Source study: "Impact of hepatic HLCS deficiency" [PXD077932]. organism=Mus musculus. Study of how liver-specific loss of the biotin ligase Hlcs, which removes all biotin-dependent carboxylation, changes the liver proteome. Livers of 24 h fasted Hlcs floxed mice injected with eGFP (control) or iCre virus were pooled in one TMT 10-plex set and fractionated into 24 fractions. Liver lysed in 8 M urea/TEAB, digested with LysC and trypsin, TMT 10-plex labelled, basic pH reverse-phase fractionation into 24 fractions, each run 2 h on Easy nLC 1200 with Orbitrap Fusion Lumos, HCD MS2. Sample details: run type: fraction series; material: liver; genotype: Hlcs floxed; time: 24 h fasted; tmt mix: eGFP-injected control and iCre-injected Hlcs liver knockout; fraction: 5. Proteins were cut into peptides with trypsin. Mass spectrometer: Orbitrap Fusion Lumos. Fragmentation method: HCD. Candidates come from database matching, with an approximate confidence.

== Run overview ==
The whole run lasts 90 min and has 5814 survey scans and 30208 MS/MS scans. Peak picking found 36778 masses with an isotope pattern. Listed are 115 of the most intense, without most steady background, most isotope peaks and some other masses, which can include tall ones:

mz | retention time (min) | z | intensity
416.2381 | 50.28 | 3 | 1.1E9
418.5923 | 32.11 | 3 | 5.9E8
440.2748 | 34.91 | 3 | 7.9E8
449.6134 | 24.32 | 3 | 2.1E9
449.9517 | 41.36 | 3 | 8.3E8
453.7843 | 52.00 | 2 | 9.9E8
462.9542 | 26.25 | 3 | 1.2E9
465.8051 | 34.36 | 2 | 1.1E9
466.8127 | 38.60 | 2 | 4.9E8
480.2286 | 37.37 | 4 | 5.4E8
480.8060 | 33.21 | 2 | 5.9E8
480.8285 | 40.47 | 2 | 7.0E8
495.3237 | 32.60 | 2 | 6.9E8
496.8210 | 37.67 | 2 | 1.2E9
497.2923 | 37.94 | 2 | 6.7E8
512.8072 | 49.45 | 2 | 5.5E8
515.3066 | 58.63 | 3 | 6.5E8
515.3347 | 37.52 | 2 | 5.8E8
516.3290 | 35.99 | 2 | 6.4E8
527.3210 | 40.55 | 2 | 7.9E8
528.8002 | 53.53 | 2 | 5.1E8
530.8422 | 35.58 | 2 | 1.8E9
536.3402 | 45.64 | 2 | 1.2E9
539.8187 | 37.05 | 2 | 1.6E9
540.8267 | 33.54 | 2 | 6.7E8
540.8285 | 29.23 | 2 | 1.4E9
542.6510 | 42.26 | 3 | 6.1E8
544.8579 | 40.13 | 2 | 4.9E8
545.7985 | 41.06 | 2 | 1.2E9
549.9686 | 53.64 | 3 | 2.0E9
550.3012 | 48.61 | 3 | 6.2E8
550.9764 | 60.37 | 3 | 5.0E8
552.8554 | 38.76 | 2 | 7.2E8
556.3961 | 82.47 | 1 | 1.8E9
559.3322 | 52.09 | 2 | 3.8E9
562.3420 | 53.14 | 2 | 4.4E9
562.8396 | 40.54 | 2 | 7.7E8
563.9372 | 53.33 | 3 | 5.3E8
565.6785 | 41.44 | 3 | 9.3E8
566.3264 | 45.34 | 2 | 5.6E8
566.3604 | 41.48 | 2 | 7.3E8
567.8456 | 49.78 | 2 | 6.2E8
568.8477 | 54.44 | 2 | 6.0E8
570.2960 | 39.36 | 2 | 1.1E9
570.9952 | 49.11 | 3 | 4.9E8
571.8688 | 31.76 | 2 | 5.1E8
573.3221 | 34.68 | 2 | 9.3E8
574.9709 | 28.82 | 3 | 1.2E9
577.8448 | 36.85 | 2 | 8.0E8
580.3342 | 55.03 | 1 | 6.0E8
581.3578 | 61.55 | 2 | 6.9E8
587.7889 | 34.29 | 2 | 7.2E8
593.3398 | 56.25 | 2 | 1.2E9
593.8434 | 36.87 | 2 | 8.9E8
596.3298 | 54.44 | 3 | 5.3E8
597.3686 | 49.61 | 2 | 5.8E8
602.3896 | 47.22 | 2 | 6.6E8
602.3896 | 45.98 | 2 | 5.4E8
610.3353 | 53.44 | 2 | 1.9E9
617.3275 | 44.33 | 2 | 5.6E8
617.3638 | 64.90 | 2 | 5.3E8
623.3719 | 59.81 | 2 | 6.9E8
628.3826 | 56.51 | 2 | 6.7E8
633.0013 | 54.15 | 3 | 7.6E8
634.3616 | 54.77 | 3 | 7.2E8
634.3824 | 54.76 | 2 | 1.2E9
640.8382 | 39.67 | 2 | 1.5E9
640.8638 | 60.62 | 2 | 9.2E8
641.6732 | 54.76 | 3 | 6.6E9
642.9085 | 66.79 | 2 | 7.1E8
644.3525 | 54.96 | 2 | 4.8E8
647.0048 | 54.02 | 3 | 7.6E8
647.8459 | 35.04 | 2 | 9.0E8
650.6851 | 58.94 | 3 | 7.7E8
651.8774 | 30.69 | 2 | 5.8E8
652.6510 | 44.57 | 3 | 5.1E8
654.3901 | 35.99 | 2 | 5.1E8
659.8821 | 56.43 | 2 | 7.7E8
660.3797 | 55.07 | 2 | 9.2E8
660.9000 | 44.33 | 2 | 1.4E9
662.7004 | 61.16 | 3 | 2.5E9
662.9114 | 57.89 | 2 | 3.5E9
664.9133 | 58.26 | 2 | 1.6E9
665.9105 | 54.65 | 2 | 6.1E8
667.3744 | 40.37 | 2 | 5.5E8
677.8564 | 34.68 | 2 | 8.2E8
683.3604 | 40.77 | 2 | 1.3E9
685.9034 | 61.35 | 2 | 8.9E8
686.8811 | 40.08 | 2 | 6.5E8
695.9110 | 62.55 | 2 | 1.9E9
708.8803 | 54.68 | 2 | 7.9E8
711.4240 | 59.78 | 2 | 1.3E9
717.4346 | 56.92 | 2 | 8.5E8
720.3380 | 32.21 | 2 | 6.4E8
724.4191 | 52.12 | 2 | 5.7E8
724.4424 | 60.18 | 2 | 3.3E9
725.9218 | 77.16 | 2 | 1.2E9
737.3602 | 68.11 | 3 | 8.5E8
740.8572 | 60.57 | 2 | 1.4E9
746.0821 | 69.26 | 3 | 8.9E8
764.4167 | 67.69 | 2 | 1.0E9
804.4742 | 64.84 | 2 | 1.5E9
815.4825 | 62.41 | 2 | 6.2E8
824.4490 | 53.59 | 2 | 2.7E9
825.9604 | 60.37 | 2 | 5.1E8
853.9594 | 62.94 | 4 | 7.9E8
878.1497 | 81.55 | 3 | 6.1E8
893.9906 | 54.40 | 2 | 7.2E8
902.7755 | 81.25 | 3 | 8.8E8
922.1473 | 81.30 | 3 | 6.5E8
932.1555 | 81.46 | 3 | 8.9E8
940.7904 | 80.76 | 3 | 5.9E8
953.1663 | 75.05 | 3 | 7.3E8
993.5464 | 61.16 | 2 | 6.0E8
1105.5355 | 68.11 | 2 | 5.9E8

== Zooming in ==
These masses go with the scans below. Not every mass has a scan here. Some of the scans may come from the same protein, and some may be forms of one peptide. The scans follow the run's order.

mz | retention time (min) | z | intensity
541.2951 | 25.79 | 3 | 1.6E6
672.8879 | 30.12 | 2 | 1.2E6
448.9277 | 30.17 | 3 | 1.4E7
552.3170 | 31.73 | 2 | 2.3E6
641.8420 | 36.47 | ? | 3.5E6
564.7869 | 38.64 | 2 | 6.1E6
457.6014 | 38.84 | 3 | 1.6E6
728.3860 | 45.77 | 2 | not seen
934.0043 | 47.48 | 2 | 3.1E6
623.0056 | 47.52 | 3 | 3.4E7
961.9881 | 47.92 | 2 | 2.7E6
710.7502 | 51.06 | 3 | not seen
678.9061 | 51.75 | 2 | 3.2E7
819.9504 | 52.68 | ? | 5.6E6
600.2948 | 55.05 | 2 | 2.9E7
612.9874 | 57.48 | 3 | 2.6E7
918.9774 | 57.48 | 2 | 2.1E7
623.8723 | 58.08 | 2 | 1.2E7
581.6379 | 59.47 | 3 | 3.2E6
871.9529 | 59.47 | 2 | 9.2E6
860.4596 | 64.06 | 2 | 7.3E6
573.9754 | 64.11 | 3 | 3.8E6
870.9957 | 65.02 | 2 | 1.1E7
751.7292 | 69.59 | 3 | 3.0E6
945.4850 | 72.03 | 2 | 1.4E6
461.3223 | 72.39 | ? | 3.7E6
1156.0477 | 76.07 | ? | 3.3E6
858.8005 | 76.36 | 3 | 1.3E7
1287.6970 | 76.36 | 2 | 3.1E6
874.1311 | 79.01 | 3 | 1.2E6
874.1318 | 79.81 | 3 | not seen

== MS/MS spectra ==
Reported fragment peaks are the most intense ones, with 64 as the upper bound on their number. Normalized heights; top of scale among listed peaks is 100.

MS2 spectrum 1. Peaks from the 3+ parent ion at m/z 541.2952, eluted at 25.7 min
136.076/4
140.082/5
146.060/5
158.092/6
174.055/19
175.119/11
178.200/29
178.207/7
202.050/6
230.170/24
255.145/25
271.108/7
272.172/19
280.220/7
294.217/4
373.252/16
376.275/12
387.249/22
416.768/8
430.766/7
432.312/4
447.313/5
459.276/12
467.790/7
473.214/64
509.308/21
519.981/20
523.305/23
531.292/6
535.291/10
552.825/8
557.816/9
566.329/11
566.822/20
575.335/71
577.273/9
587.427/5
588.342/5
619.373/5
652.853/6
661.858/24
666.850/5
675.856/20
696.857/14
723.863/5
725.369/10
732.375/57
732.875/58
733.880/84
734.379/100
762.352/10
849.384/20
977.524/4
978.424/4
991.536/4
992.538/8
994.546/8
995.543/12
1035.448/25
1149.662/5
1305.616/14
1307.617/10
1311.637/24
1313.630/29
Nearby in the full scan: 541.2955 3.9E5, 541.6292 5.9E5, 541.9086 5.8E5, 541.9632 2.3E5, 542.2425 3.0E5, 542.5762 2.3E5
Top hit: (tmt)-K(tmt)GESGQSW(diox)PR
Match probability: 90%
Peak assignments: 175.119 y1, 272.172 y2, 577.273 y4, 762.352 y6, 849.384 y7, 978.424 y8, 1035.448 y9, 587.427 b1, 294.217 b1++, 387.249 b3++, 430.766 b4++, 459.276 b5++, 523.305 b6++, 566.822 b7++, 675.856 b8++, 158.092 y1-NH3, 255.145 y2-NH3, 473.214 y3-NH3, 557.816 b7-H2O++, 666.850 b8-H2O++, 535.291 p-H2O+++, 230.170 cleaved tag

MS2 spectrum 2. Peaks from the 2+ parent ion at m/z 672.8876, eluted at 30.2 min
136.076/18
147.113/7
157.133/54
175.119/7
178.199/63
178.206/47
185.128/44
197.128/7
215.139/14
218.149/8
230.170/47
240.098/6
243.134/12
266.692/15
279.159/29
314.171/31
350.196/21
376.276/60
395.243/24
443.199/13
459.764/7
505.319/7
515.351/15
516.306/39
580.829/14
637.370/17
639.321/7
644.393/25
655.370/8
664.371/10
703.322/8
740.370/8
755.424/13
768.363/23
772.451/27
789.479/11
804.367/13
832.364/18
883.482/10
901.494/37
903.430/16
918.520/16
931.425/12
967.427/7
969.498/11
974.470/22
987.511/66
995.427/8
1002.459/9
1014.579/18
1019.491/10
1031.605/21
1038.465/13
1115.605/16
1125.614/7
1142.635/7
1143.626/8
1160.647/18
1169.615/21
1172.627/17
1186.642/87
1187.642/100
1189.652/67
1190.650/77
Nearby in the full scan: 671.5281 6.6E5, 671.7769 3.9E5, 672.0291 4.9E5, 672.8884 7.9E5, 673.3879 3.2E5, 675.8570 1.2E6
Top hit: ALELEQERK(tmt)
Match probability: 99%
Peak assignments: 376.276 y1, 789.479 y4, 395.243 y4++, 918.520 y5, 459.764 y5++, 1031.605 y6, 516.306 y6++, 1160.647 y7, 580.829 y7++, 637.370 y8++, 185.128 b2, 314.171 b3, 969.498 b8, 515.351 y2-NH3, 644.393 y3-NH3, 772.451 y4-NH3, 901.494 y5-NH3, 1014.579 y6-NH3, 1142.635 y7-H2O, 1143.626 y7-NH3, 157.133 a2, 664.371 p-NH3++, 230.170 cleaved tag

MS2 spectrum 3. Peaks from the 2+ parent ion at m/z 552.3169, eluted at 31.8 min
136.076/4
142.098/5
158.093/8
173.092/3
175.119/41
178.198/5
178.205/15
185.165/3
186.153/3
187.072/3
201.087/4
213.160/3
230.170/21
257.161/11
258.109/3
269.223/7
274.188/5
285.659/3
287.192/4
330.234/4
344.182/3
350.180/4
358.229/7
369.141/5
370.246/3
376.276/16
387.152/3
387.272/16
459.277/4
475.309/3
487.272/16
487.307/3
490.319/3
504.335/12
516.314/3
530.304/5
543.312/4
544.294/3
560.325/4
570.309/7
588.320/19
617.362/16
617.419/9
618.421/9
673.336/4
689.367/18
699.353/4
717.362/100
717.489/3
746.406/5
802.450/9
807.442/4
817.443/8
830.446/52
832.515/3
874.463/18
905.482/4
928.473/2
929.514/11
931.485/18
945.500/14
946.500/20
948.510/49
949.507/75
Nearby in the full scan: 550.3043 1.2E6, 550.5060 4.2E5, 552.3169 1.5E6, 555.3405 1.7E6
Top hit: (tmt)-GAETELVR
Match probability: 99%
Peak assignments: 175.119 y1, 274.188 y2, 387.272 y3, 516.314 y4, 617.362 y5, 746.406 y6, 817.443 y7, 287.192 b1, 358.229 b2, 487.272 b3, 588.320 b4, 717.362 b5, 830.446 b6, 929.514 b7, 158.093 y1-NH3, 257.161 y2-NH3, 370.246 y3-NH3, 570.309 b4-H2O, 699.353 b5-H2O, 330.234 a2, 459.277 a3, 560.325 a4, 689.367 a5, 802.450 a6, 543.312 p-H2O++, 173.092 internal-AE-CO, 185.165 internal-LV-CO, 201.087 internal-AE, 213.160 internal-LV, 344.182 internal-TEL, 230.170 cleaved tag

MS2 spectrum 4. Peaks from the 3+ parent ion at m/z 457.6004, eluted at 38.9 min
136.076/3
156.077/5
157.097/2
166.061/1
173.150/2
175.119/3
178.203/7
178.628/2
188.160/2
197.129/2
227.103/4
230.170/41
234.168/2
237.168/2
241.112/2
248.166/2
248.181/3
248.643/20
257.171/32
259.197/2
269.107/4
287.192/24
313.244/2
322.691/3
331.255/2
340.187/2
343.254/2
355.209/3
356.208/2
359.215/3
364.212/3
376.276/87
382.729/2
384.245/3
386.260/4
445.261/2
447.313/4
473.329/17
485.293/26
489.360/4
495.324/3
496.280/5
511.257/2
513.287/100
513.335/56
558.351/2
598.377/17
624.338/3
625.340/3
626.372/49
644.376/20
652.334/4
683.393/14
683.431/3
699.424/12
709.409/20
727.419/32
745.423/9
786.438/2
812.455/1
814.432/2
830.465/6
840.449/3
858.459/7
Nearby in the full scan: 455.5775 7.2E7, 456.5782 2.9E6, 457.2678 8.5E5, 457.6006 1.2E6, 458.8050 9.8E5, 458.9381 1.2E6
Top hit: (tmt)-GPELTMHK(tmt)
Match probability: 99%
Peak assignments: 376.276 y1, 513.335 y2, 257.171 y2++, 644.376 y3, 322.691 y3++, 745.423 y4, 287.192 b1, 384.245 b2, 513.287 b3, 626.372 b4, 727.419 b5, 858.459 b6, 495.324 y2-H2O, 364.212 y4-H2O++, 709.409 b5-H2O, 840.449 b6-H2O, 259.197 a1, 485.293 a3, 598.377 a4, 699.424 a5, 830.465 a6, 227.103 internal-PE, 241.112 internal-MH-CO, 269.107 internal-MH, 340.187 internal-PEL, 230.170 cleaved tag

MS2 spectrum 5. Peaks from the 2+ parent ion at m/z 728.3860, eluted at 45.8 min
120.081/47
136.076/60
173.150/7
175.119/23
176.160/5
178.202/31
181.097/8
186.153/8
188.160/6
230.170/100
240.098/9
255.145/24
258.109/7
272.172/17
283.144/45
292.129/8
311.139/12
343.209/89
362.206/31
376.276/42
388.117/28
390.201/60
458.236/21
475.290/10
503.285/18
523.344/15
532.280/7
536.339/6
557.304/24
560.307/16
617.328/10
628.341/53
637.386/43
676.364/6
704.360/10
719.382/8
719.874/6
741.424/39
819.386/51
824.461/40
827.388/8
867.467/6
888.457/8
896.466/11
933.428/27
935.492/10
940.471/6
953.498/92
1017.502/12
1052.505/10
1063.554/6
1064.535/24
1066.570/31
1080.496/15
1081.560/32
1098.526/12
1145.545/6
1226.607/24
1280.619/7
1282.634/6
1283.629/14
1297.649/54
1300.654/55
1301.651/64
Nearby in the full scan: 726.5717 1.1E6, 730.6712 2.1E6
Top hit: (tmt)-C(cam)LGGSDNFK(tmt)
Match probability: 99%
Peak assignments: 376.276 y1, 523.344 y2, 637.386 y3, 896.466 y6, 953.498 y7, 1066.570 y8, 390.201 b1, 503.285 b2, 560.307 b3, 617.328 b4, 704.360 b5, 819.386 b6, 933.428 b7, 1080.496 b8, 362.206 a1, 475.290 a2, 676.364 a5, 1052.505 a8, 719.382 p-H2O++, 719.874 p-NH3++, 120.081 imm(F), 230.170 cleaved tag

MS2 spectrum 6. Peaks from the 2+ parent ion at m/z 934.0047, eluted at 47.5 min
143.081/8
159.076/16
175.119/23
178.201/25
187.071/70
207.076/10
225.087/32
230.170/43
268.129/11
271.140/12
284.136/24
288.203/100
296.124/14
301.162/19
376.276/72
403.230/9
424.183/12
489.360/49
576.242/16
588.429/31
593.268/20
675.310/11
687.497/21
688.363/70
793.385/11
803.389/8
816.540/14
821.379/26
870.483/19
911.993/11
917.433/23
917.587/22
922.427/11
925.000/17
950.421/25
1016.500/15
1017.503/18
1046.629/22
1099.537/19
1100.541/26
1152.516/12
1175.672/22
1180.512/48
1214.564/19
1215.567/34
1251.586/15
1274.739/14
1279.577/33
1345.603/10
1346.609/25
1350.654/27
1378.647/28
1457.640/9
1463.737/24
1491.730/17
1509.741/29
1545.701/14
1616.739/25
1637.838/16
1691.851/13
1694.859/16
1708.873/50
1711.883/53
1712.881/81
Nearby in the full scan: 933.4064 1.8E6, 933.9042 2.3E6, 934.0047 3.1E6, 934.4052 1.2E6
Top hit: SGRYEVEETEVVIK(tmt)
Match probability: 99%
Peak assignments: 376.276 y1, 489.360 y2, 588.429 y3, 687.497 y4, 816.540 y5, 917.587 y6, 1046.629 y7, 1175.672 y8, 1274.739 y9, 301.162 b3, 593.268 b5, 821.379 b7, 950.421 b8, 1180.512 b10, 1279.577 b11, 1378.647 b12, 1491.730 b13, 284.136 b3-NH3, 576.242 b5-NH3, 675.310 b6-NH3, 793.385 a7, 922.427 a8, 1152.516 a10, 1251.586 a11, 1350.654 a12, 1463.737 a13, 925.000 p-H2O++, 230.170 cleaved tag

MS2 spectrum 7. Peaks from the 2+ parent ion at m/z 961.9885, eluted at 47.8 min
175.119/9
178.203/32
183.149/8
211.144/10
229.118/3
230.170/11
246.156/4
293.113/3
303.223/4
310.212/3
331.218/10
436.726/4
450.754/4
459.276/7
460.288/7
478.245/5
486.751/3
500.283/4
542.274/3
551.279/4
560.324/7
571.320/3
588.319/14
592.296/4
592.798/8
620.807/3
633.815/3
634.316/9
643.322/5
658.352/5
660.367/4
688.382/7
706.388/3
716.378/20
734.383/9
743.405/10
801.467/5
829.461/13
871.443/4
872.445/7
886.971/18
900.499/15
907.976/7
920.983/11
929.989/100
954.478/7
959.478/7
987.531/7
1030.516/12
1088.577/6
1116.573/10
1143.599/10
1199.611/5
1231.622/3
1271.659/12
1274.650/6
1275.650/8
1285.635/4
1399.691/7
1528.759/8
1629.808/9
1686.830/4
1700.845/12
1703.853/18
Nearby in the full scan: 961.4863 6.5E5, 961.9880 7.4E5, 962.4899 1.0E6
Top hit: (tmt)-TQEQLASEM(ox)AELTAR
Match probability: 99%
Peak assignments: 175.119 y1, 246.156 y2, 460.288 y4, 660.367 y6, 331.218 b1, 459.276 b2, 588.319 b3, 716.378 b4, 829.461 b5, 900.499 b6, 987.531 b7, 1116.573 b8, 571.320 y5-H2O, 743.405 y7-CH4SO, 872.445 y8-CH4SO, 959.478 y9-CH4SO, 1030.516 y10-CH4SO, 1143.599 y11-CH4SO, 1271.659 y12-CH4SO, 1528.759 y14-CH4SO, 1199.611 b9-CH4SO, 1399.691 b11-CH4SO, 303.223 a1, 560.324 a3, 688.382 a4, 801.467 a5, 1088.577 a8, 929.989 p-CH4SO++, 230.170 cleaved tag

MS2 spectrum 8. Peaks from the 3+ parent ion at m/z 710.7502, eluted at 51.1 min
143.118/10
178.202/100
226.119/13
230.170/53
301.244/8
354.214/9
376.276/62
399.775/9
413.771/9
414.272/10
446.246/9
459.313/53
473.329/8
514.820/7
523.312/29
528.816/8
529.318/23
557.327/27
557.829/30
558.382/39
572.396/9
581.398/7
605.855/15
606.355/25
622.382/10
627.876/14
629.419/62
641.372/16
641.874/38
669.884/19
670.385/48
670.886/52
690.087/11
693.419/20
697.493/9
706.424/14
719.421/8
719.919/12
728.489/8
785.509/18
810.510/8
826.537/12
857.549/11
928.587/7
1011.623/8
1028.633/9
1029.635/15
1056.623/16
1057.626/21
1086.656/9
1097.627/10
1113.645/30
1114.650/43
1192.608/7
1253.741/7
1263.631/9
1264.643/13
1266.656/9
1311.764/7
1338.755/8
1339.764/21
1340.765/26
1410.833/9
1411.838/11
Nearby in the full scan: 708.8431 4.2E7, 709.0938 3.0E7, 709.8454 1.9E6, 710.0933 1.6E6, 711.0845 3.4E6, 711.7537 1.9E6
Top hit: (tmt)-RVLVETEGPAGVAVM(ox)K(tmt)
Match probability: 99%
Peak assignments: 376.276 y1, 523.312 y2, 622.382 y3, 693.419 y4, 697.493 b4, 826.537 b5, 413.771 b5++, 1056.623 b7, 528.816 b7++, 1113.645 b8, 557.327 b8++, 605.855 b9++, 641.372 b10++, 1338.755 b11, 669.884 b11++, 719.421 b12++, 459.313 y2-CH4SO, 558.382 y3-CH4SO, 629.419 y4-CH4SO, 728.489 y5-CH4SO, 785.509 y6-CH4SO, 581.398 b3-NH3, 1028.633 a7, 226.119 internal-GPA, 230.170 cleaved tag, 557.829 b8++ isotope, 719.919 b12++ isotope, 1057.626 b7 isotope

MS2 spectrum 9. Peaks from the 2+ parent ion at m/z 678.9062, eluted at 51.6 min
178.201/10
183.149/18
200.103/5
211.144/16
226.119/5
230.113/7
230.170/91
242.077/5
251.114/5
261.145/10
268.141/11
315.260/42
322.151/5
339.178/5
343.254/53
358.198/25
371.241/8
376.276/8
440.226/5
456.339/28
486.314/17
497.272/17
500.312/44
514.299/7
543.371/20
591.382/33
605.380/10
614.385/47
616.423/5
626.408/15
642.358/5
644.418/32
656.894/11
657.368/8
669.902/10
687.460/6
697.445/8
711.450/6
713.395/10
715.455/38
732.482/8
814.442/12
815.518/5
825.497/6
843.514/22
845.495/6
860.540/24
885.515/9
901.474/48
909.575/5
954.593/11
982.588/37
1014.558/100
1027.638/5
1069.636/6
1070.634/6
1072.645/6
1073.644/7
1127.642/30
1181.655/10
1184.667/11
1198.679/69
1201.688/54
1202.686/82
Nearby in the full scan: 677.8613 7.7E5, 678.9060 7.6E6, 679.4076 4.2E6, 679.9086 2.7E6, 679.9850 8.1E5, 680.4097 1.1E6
Top hit: (tmt)-ILSTAQRPLE
Match probability: 99%
Peak assignments: 261.145 y2, 358.198 y3, 514.299 y4, 642.358 y5, 713.395 y6, 814.442 y7, 901.474 y8, 1014.558 y9, 343.254 b1, 456.339 b2, 543.371 b3, 644.418 b4, 715.455 b5, 843.514 b6, 500.312 b7++, 605.380 b9++, 497.272 y4-NH3, 626.408 b4-H2O, 697.445 b5-H2O, 825.497 b6-H2O, 982.588 b7-NH3, 315.260 a1, 616.423 a4, 687.460 a5, 815.518 a6, 669.902 p-H2O++, 183.149 internal-PL-CO, 200.103 internal-AQ, 211.144 internal-PL, 230.170 cleaved tag

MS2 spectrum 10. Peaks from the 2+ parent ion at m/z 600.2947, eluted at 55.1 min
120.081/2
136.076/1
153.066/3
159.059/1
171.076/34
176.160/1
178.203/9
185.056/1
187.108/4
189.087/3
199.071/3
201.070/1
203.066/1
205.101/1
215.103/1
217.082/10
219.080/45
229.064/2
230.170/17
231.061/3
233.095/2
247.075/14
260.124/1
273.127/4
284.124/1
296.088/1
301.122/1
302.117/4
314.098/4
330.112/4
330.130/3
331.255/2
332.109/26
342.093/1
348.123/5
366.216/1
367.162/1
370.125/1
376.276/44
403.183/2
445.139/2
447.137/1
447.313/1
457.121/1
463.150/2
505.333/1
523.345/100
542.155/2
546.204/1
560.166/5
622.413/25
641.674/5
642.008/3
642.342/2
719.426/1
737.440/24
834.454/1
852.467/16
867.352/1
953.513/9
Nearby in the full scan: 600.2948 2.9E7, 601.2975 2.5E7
Top hit: DMTDDVFK(tmt)
Match probability: 99%
Peak assignments: 376.276 y1, 523.345 y2, 622.413 y3, 737.440 y4, 852.467 y5, 953.513 y6, 247.075 b2, 348.123 b3, 463.150 b4, 505.333 y2-H2O, 719.426 y4-H2O, 834.454 y5-H2O, 229.064 b2-H2O, 330.112 b3-H2O, 445.139 b4-H2O, 560.166 b5-H2O, 219.080 a2, 187.108 internal-DV-CO, 189.087 internal-TD-CO, 199.071 internal-TD-H2O, 203.066 internal-DD-CO, 205.101 internal-MT-CO, 215.103 internal-DV, 217.082 internal-TD, 231.061 internal-DD, 233.095 internal-MT, 314.098 internal-TDD-H2O, 330.130 internal-DDV, 332.109 internal-TDD, 120.081 imm(F), 230.170 cleaved tag

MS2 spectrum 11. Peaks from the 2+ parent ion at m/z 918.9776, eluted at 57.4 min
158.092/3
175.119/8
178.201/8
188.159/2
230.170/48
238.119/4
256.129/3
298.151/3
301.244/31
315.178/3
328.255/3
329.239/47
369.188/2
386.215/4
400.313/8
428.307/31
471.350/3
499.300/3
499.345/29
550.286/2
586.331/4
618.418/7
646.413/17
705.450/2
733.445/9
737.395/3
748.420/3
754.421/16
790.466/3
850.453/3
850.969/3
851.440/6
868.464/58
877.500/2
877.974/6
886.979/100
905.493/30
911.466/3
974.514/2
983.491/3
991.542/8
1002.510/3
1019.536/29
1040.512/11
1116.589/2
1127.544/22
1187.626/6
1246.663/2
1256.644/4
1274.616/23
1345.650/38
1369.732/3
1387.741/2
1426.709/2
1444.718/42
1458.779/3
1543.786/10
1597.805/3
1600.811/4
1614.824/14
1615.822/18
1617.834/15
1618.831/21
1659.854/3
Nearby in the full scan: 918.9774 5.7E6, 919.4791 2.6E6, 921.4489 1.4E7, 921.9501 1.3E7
Top hit: (tmt)-VVAFSGDNPASLAGM(ox)R
Match probability: 99%
Peak assignments: 175.119 y1, 329.239 b1, 428.307 b2, 499.345 b3, 646.413 b4, 733.445 b5, 790.466 b6, 905.493 b7, 1019.536 b8, 1116.589 b9, 1187.626 b10, 1387.741 b12, 1458.779 b13, 158.092 y1-NH3, 315.178 y3-CH4SO, 386.215 y4-CH4SO, 499.300 y5-CH4SO, 586.331 y6-CH4SO, 754.421 y8-CH4SO, 868.464 y9-CH4SO, 983.491 y10-CH4SO, 1040.512 y11-CH4SO, 1127.544 y12-CH4SO, 1274.616 y13-CH4SO, 1345.650 y14-CH4SO, 1444.718 y15-CH4SO, 1002.510 b8-NH3, 1256.644 b11-H2O, 1369.732 b12-H2O, 301.244 a1, 400.313 a2, 471.350 a3, 618.418 a4, 705.450 a5, 877.500 a7, 991.542 a8, 886.979 p-CH4SO++, 238.119 internal-PAS-H2O, 256.129 internal-PAS, 230.170 cleaved tag

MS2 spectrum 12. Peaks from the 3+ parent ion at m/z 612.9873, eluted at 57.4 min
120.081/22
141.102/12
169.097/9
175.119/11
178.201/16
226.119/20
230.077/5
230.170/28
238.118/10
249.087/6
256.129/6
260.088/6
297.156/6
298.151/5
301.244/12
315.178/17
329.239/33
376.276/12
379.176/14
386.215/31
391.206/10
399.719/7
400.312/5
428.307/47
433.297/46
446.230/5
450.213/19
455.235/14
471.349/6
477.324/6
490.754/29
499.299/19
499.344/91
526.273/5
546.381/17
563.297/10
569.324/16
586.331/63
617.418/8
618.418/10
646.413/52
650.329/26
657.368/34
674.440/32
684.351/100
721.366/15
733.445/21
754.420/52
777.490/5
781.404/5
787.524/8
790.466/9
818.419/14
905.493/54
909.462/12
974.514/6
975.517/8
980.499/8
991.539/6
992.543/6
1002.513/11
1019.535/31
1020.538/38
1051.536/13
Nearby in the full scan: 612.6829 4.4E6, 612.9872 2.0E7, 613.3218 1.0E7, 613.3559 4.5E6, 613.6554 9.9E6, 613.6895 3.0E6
Same neutral mass as scan 11, at another charge and at about the same time. Shared peaks include that scan's b2, b3, b4, b5, b6, b7, b8 and y1.
Top hit: (tmt)-VVAFSGDNPASLAGM(ox)R
Match probability: 99%
Peak assignments: 175.119 y1, 379.176 y3, 450.213 y4, 563.297 y5, 650.329 y6, 721.366 y7, 818.419 y8, 329.239 b1, 428.307 b2, 499.344 b3, 646.413 b4, 733.445 b5, 790.466 b6, 905.493 b7, 1019.535 b8, 315.178 y3-CH4SO, 386.215 y4-CH4SO, 499.299 y5-CH4SO, 586.331 y6-CH4SO, 657.368 y7-CH4SO, 754.420 y8-CH4SO, 1002.513 b8-NH3, 301.244 a1, 400.312 a2, 471.349 a3, 618.418 a4, 991.539 a8, 238.118 internal-PAS-H2O, 256.129 internal-PAS, 260.088 internal-SGD, 120.081 imm(F), 230.170 cleaved tag, 992.543 a8 isotope, 1020.538 b8 isotope
Probably mixed in: (tmt)-GPGQDPQAALGALGK(tmt) (3+, m/z 613.36): 376.276 y1, 433.297 y2, 546.381 y3, 569.324 b4, 617.418 y4, 674.440 y5, 684.351 b5, 781.404 b6, 787.524 y6, 909.462 b7, 980.499 b8, 1051.536 b9

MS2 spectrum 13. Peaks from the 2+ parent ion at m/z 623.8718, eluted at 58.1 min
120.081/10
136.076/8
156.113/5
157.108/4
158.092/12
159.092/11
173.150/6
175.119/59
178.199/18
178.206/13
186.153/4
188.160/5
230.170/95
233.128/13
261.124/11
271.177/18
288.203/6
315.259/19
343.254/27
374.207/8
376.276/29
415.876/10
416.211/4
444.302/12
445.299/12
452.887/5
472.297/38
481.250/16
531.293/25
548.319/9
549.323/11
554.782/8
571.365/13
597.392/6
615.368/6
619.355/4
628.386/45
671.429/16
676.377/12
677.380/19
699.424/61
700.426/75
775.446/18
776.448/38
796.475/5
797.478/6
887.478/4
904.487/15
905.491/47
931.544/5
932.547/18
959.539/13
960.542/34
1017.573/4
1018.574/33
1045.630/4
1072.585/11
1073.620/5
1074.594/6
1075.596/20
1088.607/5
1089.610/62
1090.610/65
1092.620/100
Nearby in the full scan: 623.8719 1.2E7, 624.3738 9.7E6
Top hit: (tmt)-LEVGAPYLR
Match probability: 99%
Peak assignments: 175.119 y1, 288.203 y2, 548.319 y4, 619.355 y5, 676.377 y6, 775.446 y7, 904.487 y8, 343.254 b1, 472.297 b2, 571.365 b3, 628.386 b4, 699.424 b5, 796.475 b6, 959.539 b7, 157.108 y1-H2O, 158.092 y1-NH3, 271.177 y2-NH3, 531.293 y4-NH3, 315.259 a1, 444.302 a2, 671.429 a5, 931.544 a7, 374.207 internal-PYL, 136.076 imm(Y), 230.170 cleaved tag

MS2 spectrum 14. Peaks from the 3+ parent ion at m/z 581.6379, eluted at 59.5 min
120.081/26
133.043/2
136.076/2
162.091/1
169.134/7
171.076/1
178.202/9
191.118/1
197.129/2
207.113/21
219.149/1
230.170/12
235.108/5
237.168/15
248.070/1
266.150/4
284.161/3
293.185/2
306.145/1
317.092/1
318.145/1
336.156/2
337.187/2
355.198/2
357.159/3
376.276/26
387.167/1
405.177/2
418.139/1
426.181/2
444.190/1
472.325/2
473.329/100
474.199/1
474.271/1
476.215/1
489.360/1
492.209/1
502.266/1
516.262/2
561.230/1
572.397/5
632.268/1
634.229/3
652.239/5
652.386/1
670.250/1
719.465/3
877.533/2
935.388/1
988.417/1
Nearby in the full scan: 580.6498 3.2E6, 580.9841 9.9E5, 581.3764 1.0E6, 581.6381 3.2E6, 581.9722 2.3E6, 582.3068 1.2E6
Top hit: SFTSSC(cam)PVSAFVPK(tmt)
Match probability: 99%
Peak assignments: 376.276 y1, 473.329 y2, 237.168 y2++, 572.397 y3, 719.465 y4, 877.533 y6, 235.108 b2, 336.156 b3, 670.250 b6, 318.145 b3-H2O, 405.177 b4-H2O, 492.209 b5-H2O, 652.239 b6-H2O, 935.388 b9-H2O, 207.113 a2, 169.134 internal-PV-CO, 197.129 internal-PV, 248.070 internal-SC(cam), 266.150 internal-PVS-H2O, 284.161 internal-PVS, 306.145 internal-SAF, 355.198 internal-PVSA, 357.159 internal-C(cam)PV, 444.190 internal-SC(cam)PV, 502.266 internal-PVSAF, 120.081 imm(F), 133.043 imm(C(cam)), 230.170 cleaved tag

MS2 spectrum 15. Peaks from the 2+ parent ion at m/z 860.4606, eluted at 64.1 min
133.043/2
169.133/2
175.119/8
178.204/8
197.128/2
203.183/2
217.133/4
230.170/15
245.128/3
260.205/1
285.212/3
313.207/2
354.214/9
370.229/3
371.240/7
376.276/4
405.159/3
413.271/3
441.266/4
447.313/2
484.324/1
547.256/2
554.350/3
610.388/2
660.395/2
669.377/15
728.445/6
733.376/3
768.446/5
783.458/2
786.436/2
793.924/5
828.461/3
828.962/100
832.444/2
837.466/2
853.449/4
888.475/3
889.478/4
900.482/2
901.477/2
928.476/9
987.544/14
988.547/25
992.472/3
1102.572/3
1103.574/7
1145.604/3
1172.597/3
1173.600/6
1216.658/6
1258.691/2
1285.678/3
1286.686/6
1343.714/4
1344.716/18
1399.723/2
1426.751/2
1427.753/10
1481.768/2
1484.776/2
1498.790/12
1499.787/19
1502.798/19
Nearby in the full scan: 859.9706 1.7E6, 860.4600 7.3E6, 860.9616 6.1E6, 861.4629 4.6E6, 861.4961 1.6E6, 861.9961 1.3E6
Top hit: (tmt)-M(ox)GALDVC(cam)PFIPVR
Match probability: 99%
Peak assignments: 175.119 y1, 371.240 y3, 484.324 y4, 728.445 y6, 888.475 y7, 987.544 y8, 1102.572 y9, 1286.686 y11, 1343.714 y12, 733.376 b5, 832.444 b6, 992.472 b7, 354.214 y3-NH3, 370.229 b2-CH4SO, 441.266 b3-CH4SO, 554.350 b4-CH4SO, 669.377 b5-CH4SO, 768.446 b6-CH4SO, 928.476 b7-CH4SO, 1172.597 b9-CH4SO, 1285.678 b10-CH4SO, 828.461 p-CH4SO++, 133.043 imm(C(cam)), 230.170 cleaved tag

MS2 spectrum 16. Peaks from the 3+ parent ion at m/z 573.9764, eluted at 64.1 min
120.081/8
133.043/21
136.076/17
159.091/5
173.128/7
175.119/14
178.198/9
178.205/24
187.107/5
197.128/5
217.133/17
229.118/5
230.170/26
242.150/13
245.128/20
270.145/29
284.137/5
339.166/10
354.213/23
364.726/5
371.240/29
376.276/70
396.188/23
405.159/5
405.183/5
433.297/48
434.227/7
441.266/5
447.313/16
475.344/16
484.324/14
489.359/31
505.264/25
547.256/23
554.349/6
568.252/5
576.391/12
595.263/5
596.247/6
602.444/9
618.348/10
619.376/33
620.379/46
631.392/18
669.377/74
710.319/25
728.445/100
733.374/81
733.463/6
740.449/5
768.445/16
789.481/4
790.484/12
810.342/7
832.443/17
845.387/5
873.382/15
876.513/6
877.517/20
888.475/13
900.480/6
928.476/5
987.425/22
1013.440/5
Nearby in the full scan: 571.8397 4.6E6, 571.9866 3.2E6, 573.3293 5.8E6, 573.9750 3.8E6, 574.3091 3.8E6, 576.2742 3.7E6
Same neutral mass as scan 15, at another charge and at about the same time. Shared peaks include that scan's b5, b6, y1, y3, y4, y6 and y7.
Top hit: (tmt)-M(ox)GALDVC(cam)PFIPVR
Match probability: 99%
Peak assignments: 175.119 y1, 371.240 y3, 484.324 y4, 631.392 y5, 728.445 y6, 364.726 y6++, 888.475 y7, 434.227 b2, 505.264 b3, 618.348 b4, 733.374 b5, 832.443 b6, 354.213 y3-NH3, 441.266 b3-CH4SO, 554.349 b4-CH4SO, 669.377 b5-CH4SO, 768.445 b6-CH4SO, 928.476 b7-CH4SO, 242.150 internal-GAL, 405.159 internal-C(cam)PF, 120.081 imm(F), 133.043 imm(C(cam)), 230.170 cleaved tag

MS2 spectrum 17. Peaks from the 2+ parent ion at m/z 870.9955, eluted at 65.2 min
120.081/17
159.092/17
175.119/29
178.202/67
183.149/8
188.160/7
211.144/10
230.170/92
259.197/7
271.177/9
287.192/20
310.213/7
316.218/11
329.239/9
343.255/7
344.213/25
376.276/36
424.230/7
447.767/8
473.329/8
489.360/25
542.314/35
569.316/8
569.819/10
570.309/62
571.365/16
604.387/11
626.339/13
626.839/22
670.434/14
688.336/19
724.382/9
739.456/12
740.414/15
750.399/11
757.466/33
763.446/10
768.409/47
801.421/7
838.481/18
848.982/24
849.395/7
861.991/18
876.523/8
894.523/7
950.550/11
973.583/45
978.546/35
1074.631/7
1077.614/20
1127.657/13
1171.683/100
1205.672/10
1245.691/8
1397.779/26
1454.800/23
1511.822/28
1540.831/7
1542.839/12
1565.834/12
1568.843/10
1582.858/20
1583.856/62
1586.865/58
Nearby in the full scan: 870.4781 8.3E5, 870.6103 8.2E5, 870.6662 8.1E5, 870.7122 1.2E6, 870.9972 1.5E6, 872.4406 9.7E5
Top hit: (tmt)-GGPEPTPLVQTFLR
Match probability: 99%
Peak assignments: 175.119 y1, 763.446 y6, 876.523 y7, 973.583 y8, 1074.631 y9, 1171.683 y10, 1397.779 y12, 1454.800 y13, 287.192 b1, 344.213 b2, 570.309 b4, 768.409 b6, 978.546 b8, 1077.614 b9, 1205.672 b10, 271.177 y2-NH3, 750.399 b6-H2O, 259.197 a1, 316.218 a2, 542.314 a4, 740.414 a6, 950.550 a8, 861.991 p-H2O++, 310.213 internal-PLV, 120.081 imm(F), 230.170 cleaved tag
Probably mixed in: (tmt)-VIEVSHWGNIAVEENVDLK(tmt) (3+, m/z 870.48): 376.276 y1, 489.360 y2, 571.365 b3, 604.387 y3, 670.434 b4, 757.466 b5, 894.523 b6, 1245.691 y9

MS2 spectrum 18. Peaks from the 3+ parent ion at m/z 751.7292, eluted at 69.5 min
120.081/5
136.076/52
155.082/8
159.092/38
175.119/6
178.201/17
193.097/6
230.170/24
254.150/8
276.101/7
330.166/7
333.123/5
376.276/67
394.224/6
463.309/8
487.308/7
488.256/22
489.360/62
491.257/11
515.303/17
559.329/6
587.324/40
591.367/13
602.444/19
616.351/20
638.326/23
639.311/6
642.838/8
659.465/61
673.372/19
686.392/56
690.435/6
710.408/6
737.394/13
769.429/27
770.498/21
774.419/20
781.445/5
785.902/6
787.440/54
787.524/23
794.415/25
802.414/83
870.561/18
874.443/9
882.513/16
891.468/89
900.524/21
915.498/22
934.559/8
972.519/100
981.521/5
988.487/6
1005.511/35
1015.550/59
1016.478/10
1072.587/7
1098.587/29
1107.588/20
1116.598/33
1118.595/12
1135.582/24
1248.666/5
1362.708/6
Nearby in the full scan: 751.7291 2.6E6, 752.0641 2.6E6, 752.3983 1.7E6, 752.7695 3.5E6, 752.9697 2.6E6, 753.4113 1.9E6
Top hit: (tmt)-DGLTGELGYLNPGVFTQSR
Match probability: 99%
Peak assignments: 175.119 y1, 491.257 y4, 638.326 y5, 737.394 y6, 794.415 y7, 891.468 y8, 1005.511 y9, 1118.595 y10, 515.303 b3, 616.351 b4, 673.372 b5, 802.414 b6, 915.498 b7, 972.519 b8, 1135.582 b9, 1248.666 b10, 1362.708 b11, 874.443 y8-NH3, 988.487 y9-NH3, 487.308 a3, 774.419 a6, 1107.588 a9, 254.150 internal-PGV, 120.081 imm(F), 136.076 imm(Y), 230.170 cleaved tag

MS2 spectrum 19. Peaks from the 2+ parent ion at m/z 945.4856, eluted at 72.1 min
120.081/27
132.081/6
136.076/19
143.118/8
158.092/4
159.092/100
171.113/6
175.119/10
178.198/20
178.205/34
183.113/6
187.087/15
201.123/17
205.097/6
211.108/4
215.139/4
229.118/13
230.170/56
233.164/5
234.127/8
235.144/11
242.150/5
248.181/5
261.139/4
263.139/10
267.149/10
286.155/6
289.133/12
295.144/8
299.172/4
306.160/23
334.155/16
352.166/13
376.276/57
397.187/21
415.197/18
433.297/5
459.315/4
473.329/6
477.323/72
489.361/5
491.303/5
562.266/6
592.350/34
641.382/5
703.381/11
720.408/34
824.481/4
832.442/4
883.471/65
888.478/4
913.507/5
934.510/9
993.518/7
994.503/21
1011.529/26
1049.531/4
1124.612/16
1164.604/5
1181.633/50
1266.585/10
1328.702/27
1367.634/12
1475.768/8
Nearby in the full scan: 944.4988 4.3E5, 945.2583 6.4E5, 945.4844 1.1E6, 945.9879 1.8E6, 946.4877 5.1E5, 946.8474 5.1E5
Top hit: EVWFFGLQYQDTK(tmt)
Match probability: 99%
Peak assignments: 376.276 y1, 477.323 y2, 592.350 y3, 720.408 y4, 883.471 y5, 1011.529 y6, 1124.612 y7, 1181.633 y8, 1328.702 y9, 1475.768 y10, 229.118 b2, 415.197 b3, 562.266 b4, 459.315 y2-H2O, 703.381 y4-NH3, 993.518 y6-H2O, 994.503 y6-NH3, 1164.604 y8-NH3, 211.108 b2-H2O, 397.187 b3-H2O, 201.123 a2, 143.118 internal-GL-CO, 171.113 internal-GL, 205.097 internal-FG, 242.150 internal-LQ, 267.149 internal-FF-CO, 286.155 internal-VW, 295.144 internal-FF, 299.172 internal-GLQ, 306.160 internal-WF-CO, 334.155 internal-WF, 352.166 internal-FFG, 120.081 imm(F), 136.076 imm(Y), 159.092 imm(W), 230.170 cleaved tag

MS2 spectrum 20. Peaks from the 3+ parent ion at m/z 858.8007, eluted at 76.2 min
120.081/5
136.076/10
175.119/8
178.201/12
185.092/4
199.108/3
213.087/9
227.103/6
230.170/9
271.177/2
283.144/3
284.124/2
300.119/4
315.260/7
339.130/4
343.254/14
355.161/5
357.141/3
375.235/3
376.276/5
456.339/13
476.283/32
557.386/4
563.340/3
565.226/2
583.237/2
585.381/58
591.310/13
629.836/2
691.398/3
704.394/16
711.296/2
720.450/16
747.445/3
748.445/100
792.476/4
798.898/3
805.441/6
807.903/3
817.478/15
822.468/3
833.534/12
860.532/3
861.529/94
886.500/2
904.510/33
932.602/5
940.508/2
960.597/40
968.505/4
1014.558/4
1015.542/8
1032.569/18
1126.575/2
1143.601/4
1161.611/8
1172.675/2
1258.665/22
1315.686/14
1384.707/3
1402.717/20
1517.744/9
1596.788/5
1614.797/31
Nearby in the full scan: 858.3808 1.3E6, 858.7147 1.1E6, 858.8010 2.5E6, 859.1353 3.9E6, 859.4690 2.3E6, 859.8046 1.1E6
Top hit: (tmt)-IIEYLVPDSGPEQSLLDTSLR
Match probability: 99%
Peak assignments: 175.119 y1, 375.235 y3, 476.283 y4, 591.310 y5, 704.394 y6, 817.478 y7, 904.510 y8, 1032.569 y9, 1161.611 y10, 1258.665 y11, 629.836 y11++, 1315.686 y12, 1402.717 y13, 1517.744 y14, 1614.797 y15, 807.903 y15++, 343.254 b1, 456.339 b2, 585.381 b3, 748.445 b4, 861.529 b5, 960.597 b6, 1172.675 b8, 271.177 y2-NH3, 886.500 y8-H2O, 1014.558 y9-H2O, 1015.542 y9-NH3, 1143.601 y10-H2O, 1384.707 y13-H2O, 1596.788 y15-H2O, 798.898 y15-H2O++, 315.260 a1, 557.386 a3, 720.450 a4, 833.534 a5, 932.602 a6, 185.092 internal-PD-CO, 199.108 internal-PE-CO, 213.087 internal-PD, 227.103 internal-PE, 284.124 internal-GPE, 300.119 internal-PDS, 355.161 internal-PEQ, 357.141 internal-PDSG, 583.237 internal-PDSGPE, 136.076 imm(Y), 230.170 cleaved tag

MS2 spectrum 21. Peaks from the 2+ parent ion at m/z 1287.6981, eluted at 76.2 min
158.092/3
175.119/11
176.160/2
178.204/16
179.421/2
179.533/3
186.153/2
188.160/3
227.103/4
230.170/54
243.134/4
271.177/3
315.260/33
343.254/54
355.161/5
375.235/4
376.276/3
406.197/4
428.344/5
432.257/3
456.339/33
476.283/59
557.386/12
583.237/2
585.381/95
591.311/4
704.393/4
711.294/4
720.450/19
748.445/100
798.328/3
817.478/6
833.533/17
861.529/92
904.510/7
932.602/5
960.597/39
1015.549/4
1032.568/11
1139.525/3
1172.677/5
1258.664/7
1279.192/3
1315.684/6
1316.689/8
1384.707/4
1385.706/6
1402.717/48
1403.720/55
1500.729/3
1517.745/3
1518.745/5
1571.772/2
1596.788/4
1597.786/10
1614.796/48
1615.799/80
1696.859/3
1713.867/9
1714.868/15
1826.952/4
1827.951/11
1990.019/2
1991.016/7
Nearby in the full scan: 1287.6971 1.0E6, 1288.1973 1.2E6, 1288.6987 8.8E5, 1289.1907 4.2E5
The same neutral mass as scan 20, at another charge and at about the same time. Recurring here: scan 20's y7, y8, y9, y11, y12, y13, y14 and y15.
Top hit: (tmt)-IIEYLVPDSGPEQSLLDTSLR
Match probability: 99%
Peak assignments: 175.119 y1, 375.235 y3, 476.283 y4, 591.311 y5, 704.393 y6, 817.478 y7, 904.510 y8, 1032.568 y9, 1258.664 y11, 1315.684 y12, 1402.717 y13, 1517.745 y14, 1614.796 y15, 1713.867 y16, 1826.952 y17, 1990.019 y18, 343.254 b1, 456.339 b2, 585.381 b3, 748.445 b4, 861.529 b5, 960.597 b6, 1172.677 b8, 158.092 y1-NH3, 271.177 y2-NH3, 1015.549 y9-NH3, 1384.707 y13-H2O, 1500.729 y14-NH3, 1596.788 y15-H2O, 315.260 a1, 428.344 a2, 557.386 a3, 720.450 a4, 833.533 a5, 932.602 a6, 1279.192 p-NH3++, 227.103 internal-PE, 243.134 internal-IE, 355.161 internal-PEQ, 406.197 internal-IEY, 583.237 internal-PDSGPE, 230.170 cleaved tag, 1316.689 y12 isotope, 1385.706 y13-H2O isotope, 1403.720 y13 isotope, 1518.745 y14 isotope, 1615.799 y15 isotope, 1714.868 y16 isotope

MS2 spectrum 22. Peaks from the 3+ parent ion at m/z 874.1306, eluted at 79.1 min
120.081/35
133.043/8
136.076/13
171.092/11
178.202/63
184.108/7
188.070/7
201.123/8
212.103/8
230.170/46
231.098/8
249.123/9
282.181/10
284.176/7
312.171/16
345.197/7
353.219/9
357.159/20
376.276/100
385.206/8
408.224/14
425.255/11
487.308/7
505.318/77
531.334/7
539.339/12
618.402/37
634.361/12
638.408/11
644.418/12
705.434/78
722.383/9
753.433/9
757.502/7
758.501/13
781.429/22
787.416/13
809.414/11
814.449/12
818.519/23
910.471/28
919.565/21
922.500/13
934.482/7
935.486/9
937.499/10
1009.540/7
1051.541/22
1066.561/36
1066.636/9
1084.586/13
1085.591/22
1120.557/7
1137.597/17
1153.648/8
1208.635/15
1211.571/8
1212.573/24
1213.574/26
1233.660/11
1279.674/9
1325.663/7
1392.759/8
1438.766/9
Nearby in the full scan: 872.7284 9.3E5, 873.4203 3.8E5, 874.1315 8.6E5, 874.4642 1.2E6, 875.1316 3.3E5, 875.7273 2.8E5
Top hit: NPPVNSLSLEC(cam)LTEFTISLEK(tmt)
Match probability: 99%
Peak assignments: 376.276 y1, 505.318 y2, 618.402 y3, 705.434 y4, 353.219 y4++, 818.519 y5, 919.565 y6, 1066.636 y7, 212.103 b2, 408.224 b4, 722.383 b7, 809.414 b8, 922.500 b9, 1051.541 b10, 1211.571 b11, 487.308 y2-H2O, 184.108 a2, 201.123 internal-SL, 231.098 internal-TE, 249.123 internal-FT, 120.081 imm(F), 133.043 imm(C(cam)), 230.170 cleaved tag

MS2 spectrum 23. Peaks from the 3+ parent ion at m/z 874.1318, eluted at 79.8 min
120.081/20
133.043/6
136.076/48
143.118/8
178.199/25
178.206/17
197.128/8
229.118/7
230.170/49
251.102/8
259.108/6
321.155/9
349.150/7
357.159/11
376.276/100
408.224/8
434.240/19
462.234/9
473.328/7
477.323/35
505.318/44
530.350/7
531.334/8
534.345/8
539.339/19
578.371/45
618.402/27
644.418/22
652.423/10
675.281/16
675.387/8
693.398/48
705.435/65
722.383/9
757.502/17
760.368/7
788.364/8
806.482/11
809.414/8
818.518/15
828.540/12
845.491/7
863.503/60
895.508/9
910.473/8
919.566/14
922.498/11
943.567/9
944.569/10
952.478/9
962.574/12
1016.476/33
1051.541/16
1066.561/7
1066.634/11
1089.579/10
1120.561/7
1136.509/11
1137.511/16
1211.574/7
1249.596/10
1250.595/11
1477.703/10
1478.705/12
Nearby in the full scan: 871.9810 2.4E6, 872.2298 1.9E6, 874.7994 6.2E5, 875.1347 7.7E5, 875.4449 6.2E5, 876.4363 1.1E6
The same precursor as scan 22. The peaks in common include that scan's b11, y1, y2, y3, y4, y5, y6 and y7.
Top hit: NPPVNSLSLEC(cam)LTEFTISLEK(tmt)
Match probability: 99%
Peak assignments: 376.276 y1, 505.318 y2, 618.402 y3, 705.435 y4, 818.518 y5, 919.566 y6, 1066.634 y7, 408.224 b4, 722.383 b7, 809.414 b8, 922.498 b9, 1051.541 b10, 1211.574 b11, 120.081 imm(F), 133.043 imm(C(cam)), 230.170 cleaved tag

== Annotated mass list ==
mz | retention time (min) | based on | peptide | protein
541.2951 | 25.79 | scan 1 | (tmt)-K(tmt)GESGQSW(diox)PR | Ptges3
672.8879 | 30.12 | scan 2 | ALELEQERK(tmt) | Msn
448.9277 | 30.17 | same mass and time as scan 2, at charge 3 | ALELEQERK(tmt) | Msn
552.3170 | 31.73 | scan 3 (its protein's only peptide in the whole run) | (tmt)-GAETELVR | Nop2 (rests on one peptide)
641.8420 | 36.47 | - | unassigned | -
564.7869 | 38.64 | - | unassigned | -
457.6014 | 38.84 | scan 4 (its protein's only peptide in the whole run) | (tmt)-GPELTMHK(tmt) | Ganc (rests on one peptide)
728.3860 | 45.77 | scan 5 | (tmt)-C(cam)LGGSDNFK(tmt) | Ptges3
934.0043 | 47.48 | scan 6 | SGRYEVEETEVVIK(tmt) | Cald1
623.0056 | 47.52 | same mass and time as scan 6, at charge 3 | SGRYEVEETEVVIK(tmt) | Cald1
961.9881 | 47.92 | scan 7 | (tmt)-TQEQLASEM(ox)AELTAR | Msn
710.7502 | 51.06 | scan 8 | (tmt)-RVLVETEGPAGVAVM(ox)K(tmt) | Eci1
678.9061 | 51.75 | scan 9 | (tmt)-ILSTAQRPLE | Xylb
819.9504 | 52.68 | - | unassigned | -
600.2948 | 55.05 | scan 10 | DMTDDVFK(tmt) | Ftcd
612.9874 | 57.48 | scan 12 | (tmt)-VVAFSGDNPASLAGM(ox)R | Xylb
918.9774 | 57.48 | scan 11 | (tmt)-VVAFSGDNPASLAGM(ox)R | Xylb
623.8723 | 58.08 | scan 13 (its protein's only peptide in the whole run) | (tmt)-LEVGAPYLR | Pcdh1 (rests on one peptide)
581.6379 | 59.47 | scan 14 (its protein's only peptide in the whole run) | SFTSSC(cam)PVSAFVPK(tmt) | Fahd1 (rests on one peptide)
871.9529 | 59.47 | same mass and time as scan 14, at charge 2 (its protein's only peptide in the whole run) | SFTSSC(cam)PVSAFVPK(tmt) | Fahd1 (rests on one peptide)
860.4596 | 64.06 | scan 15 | (tmt)-M(ox)GALDVC(cam)PFIPVR | Ftcd
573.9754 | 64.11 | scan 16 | (tmt)-M(ox)GALDVC(cam)PFIPVR | Ftcd
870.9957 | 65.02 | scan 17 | (tmt)-GGPEPTPLVQTFLR | Ggcx
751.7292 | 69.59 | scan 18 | (tmt)-DGLTGELGYLNPGVFTQSR | Ggcx
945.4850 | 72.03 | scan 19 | EVWFFGLQYQDTK(tmt) | Msn
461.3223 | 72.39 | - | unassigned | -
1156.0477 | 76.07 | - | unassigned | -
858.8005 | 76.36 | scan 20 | (tmt)-IIEYLVPDSGPEQSLLDTSLR | Ftcd
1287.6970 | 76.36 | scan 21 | (tmt)-IIEYLVPDSGPEQSLLDTSLR | Ftcd
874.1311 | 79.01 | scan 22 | NPPVNSLSLEC(cam)LTEFTISLEK(tmt) | Eci1
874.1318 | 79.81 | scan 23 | NPPVNSLSLEC(cam)LTEFTISLEK(tmt) | Eci1

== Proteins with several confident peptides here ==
- Scans 1 and 5: 2 peptides of Prostaglandin E synthase 3 (Ptges3, Q9R0Q7). These scans cover residues 40-48 and 79-88 of its 160 residues.
- Scans 2, 7 and 19: 3 peptides of Moesin (Msn, P26041). These scans cover residues 41-53, 372-380 and 413-427 of its 577 residues.
- Scans 8, 22 and 23: 2 peptides of Enoyl-CoA delta isomerase 1, mitochondrial (Eci1, P42125). These scans cover residues 33-48 and 51-71 of its 289 residues.
- Scans 9, 11 and 12: 2 peptides of Xylulose kinase (Xylb, Q3TNA1). These scans cover residues 289-304 and 542-551 of its 551 residues.
- Scans 10, 15, 16, 20 and 21: 3 peptides of Formimidoyltransferase-cyclodeaminase (Ftcd, Q91XD4). These scans cover residues 85-97, 321-341 and 504-511 of its 541 residues.
- Scans 17 and 18: 2 peptides of Vitamin K-dependent gamma-carboxylase (Ggcx, Q9QYC7). These scans cover residues 417-435 and 648-661 of its 757 residues.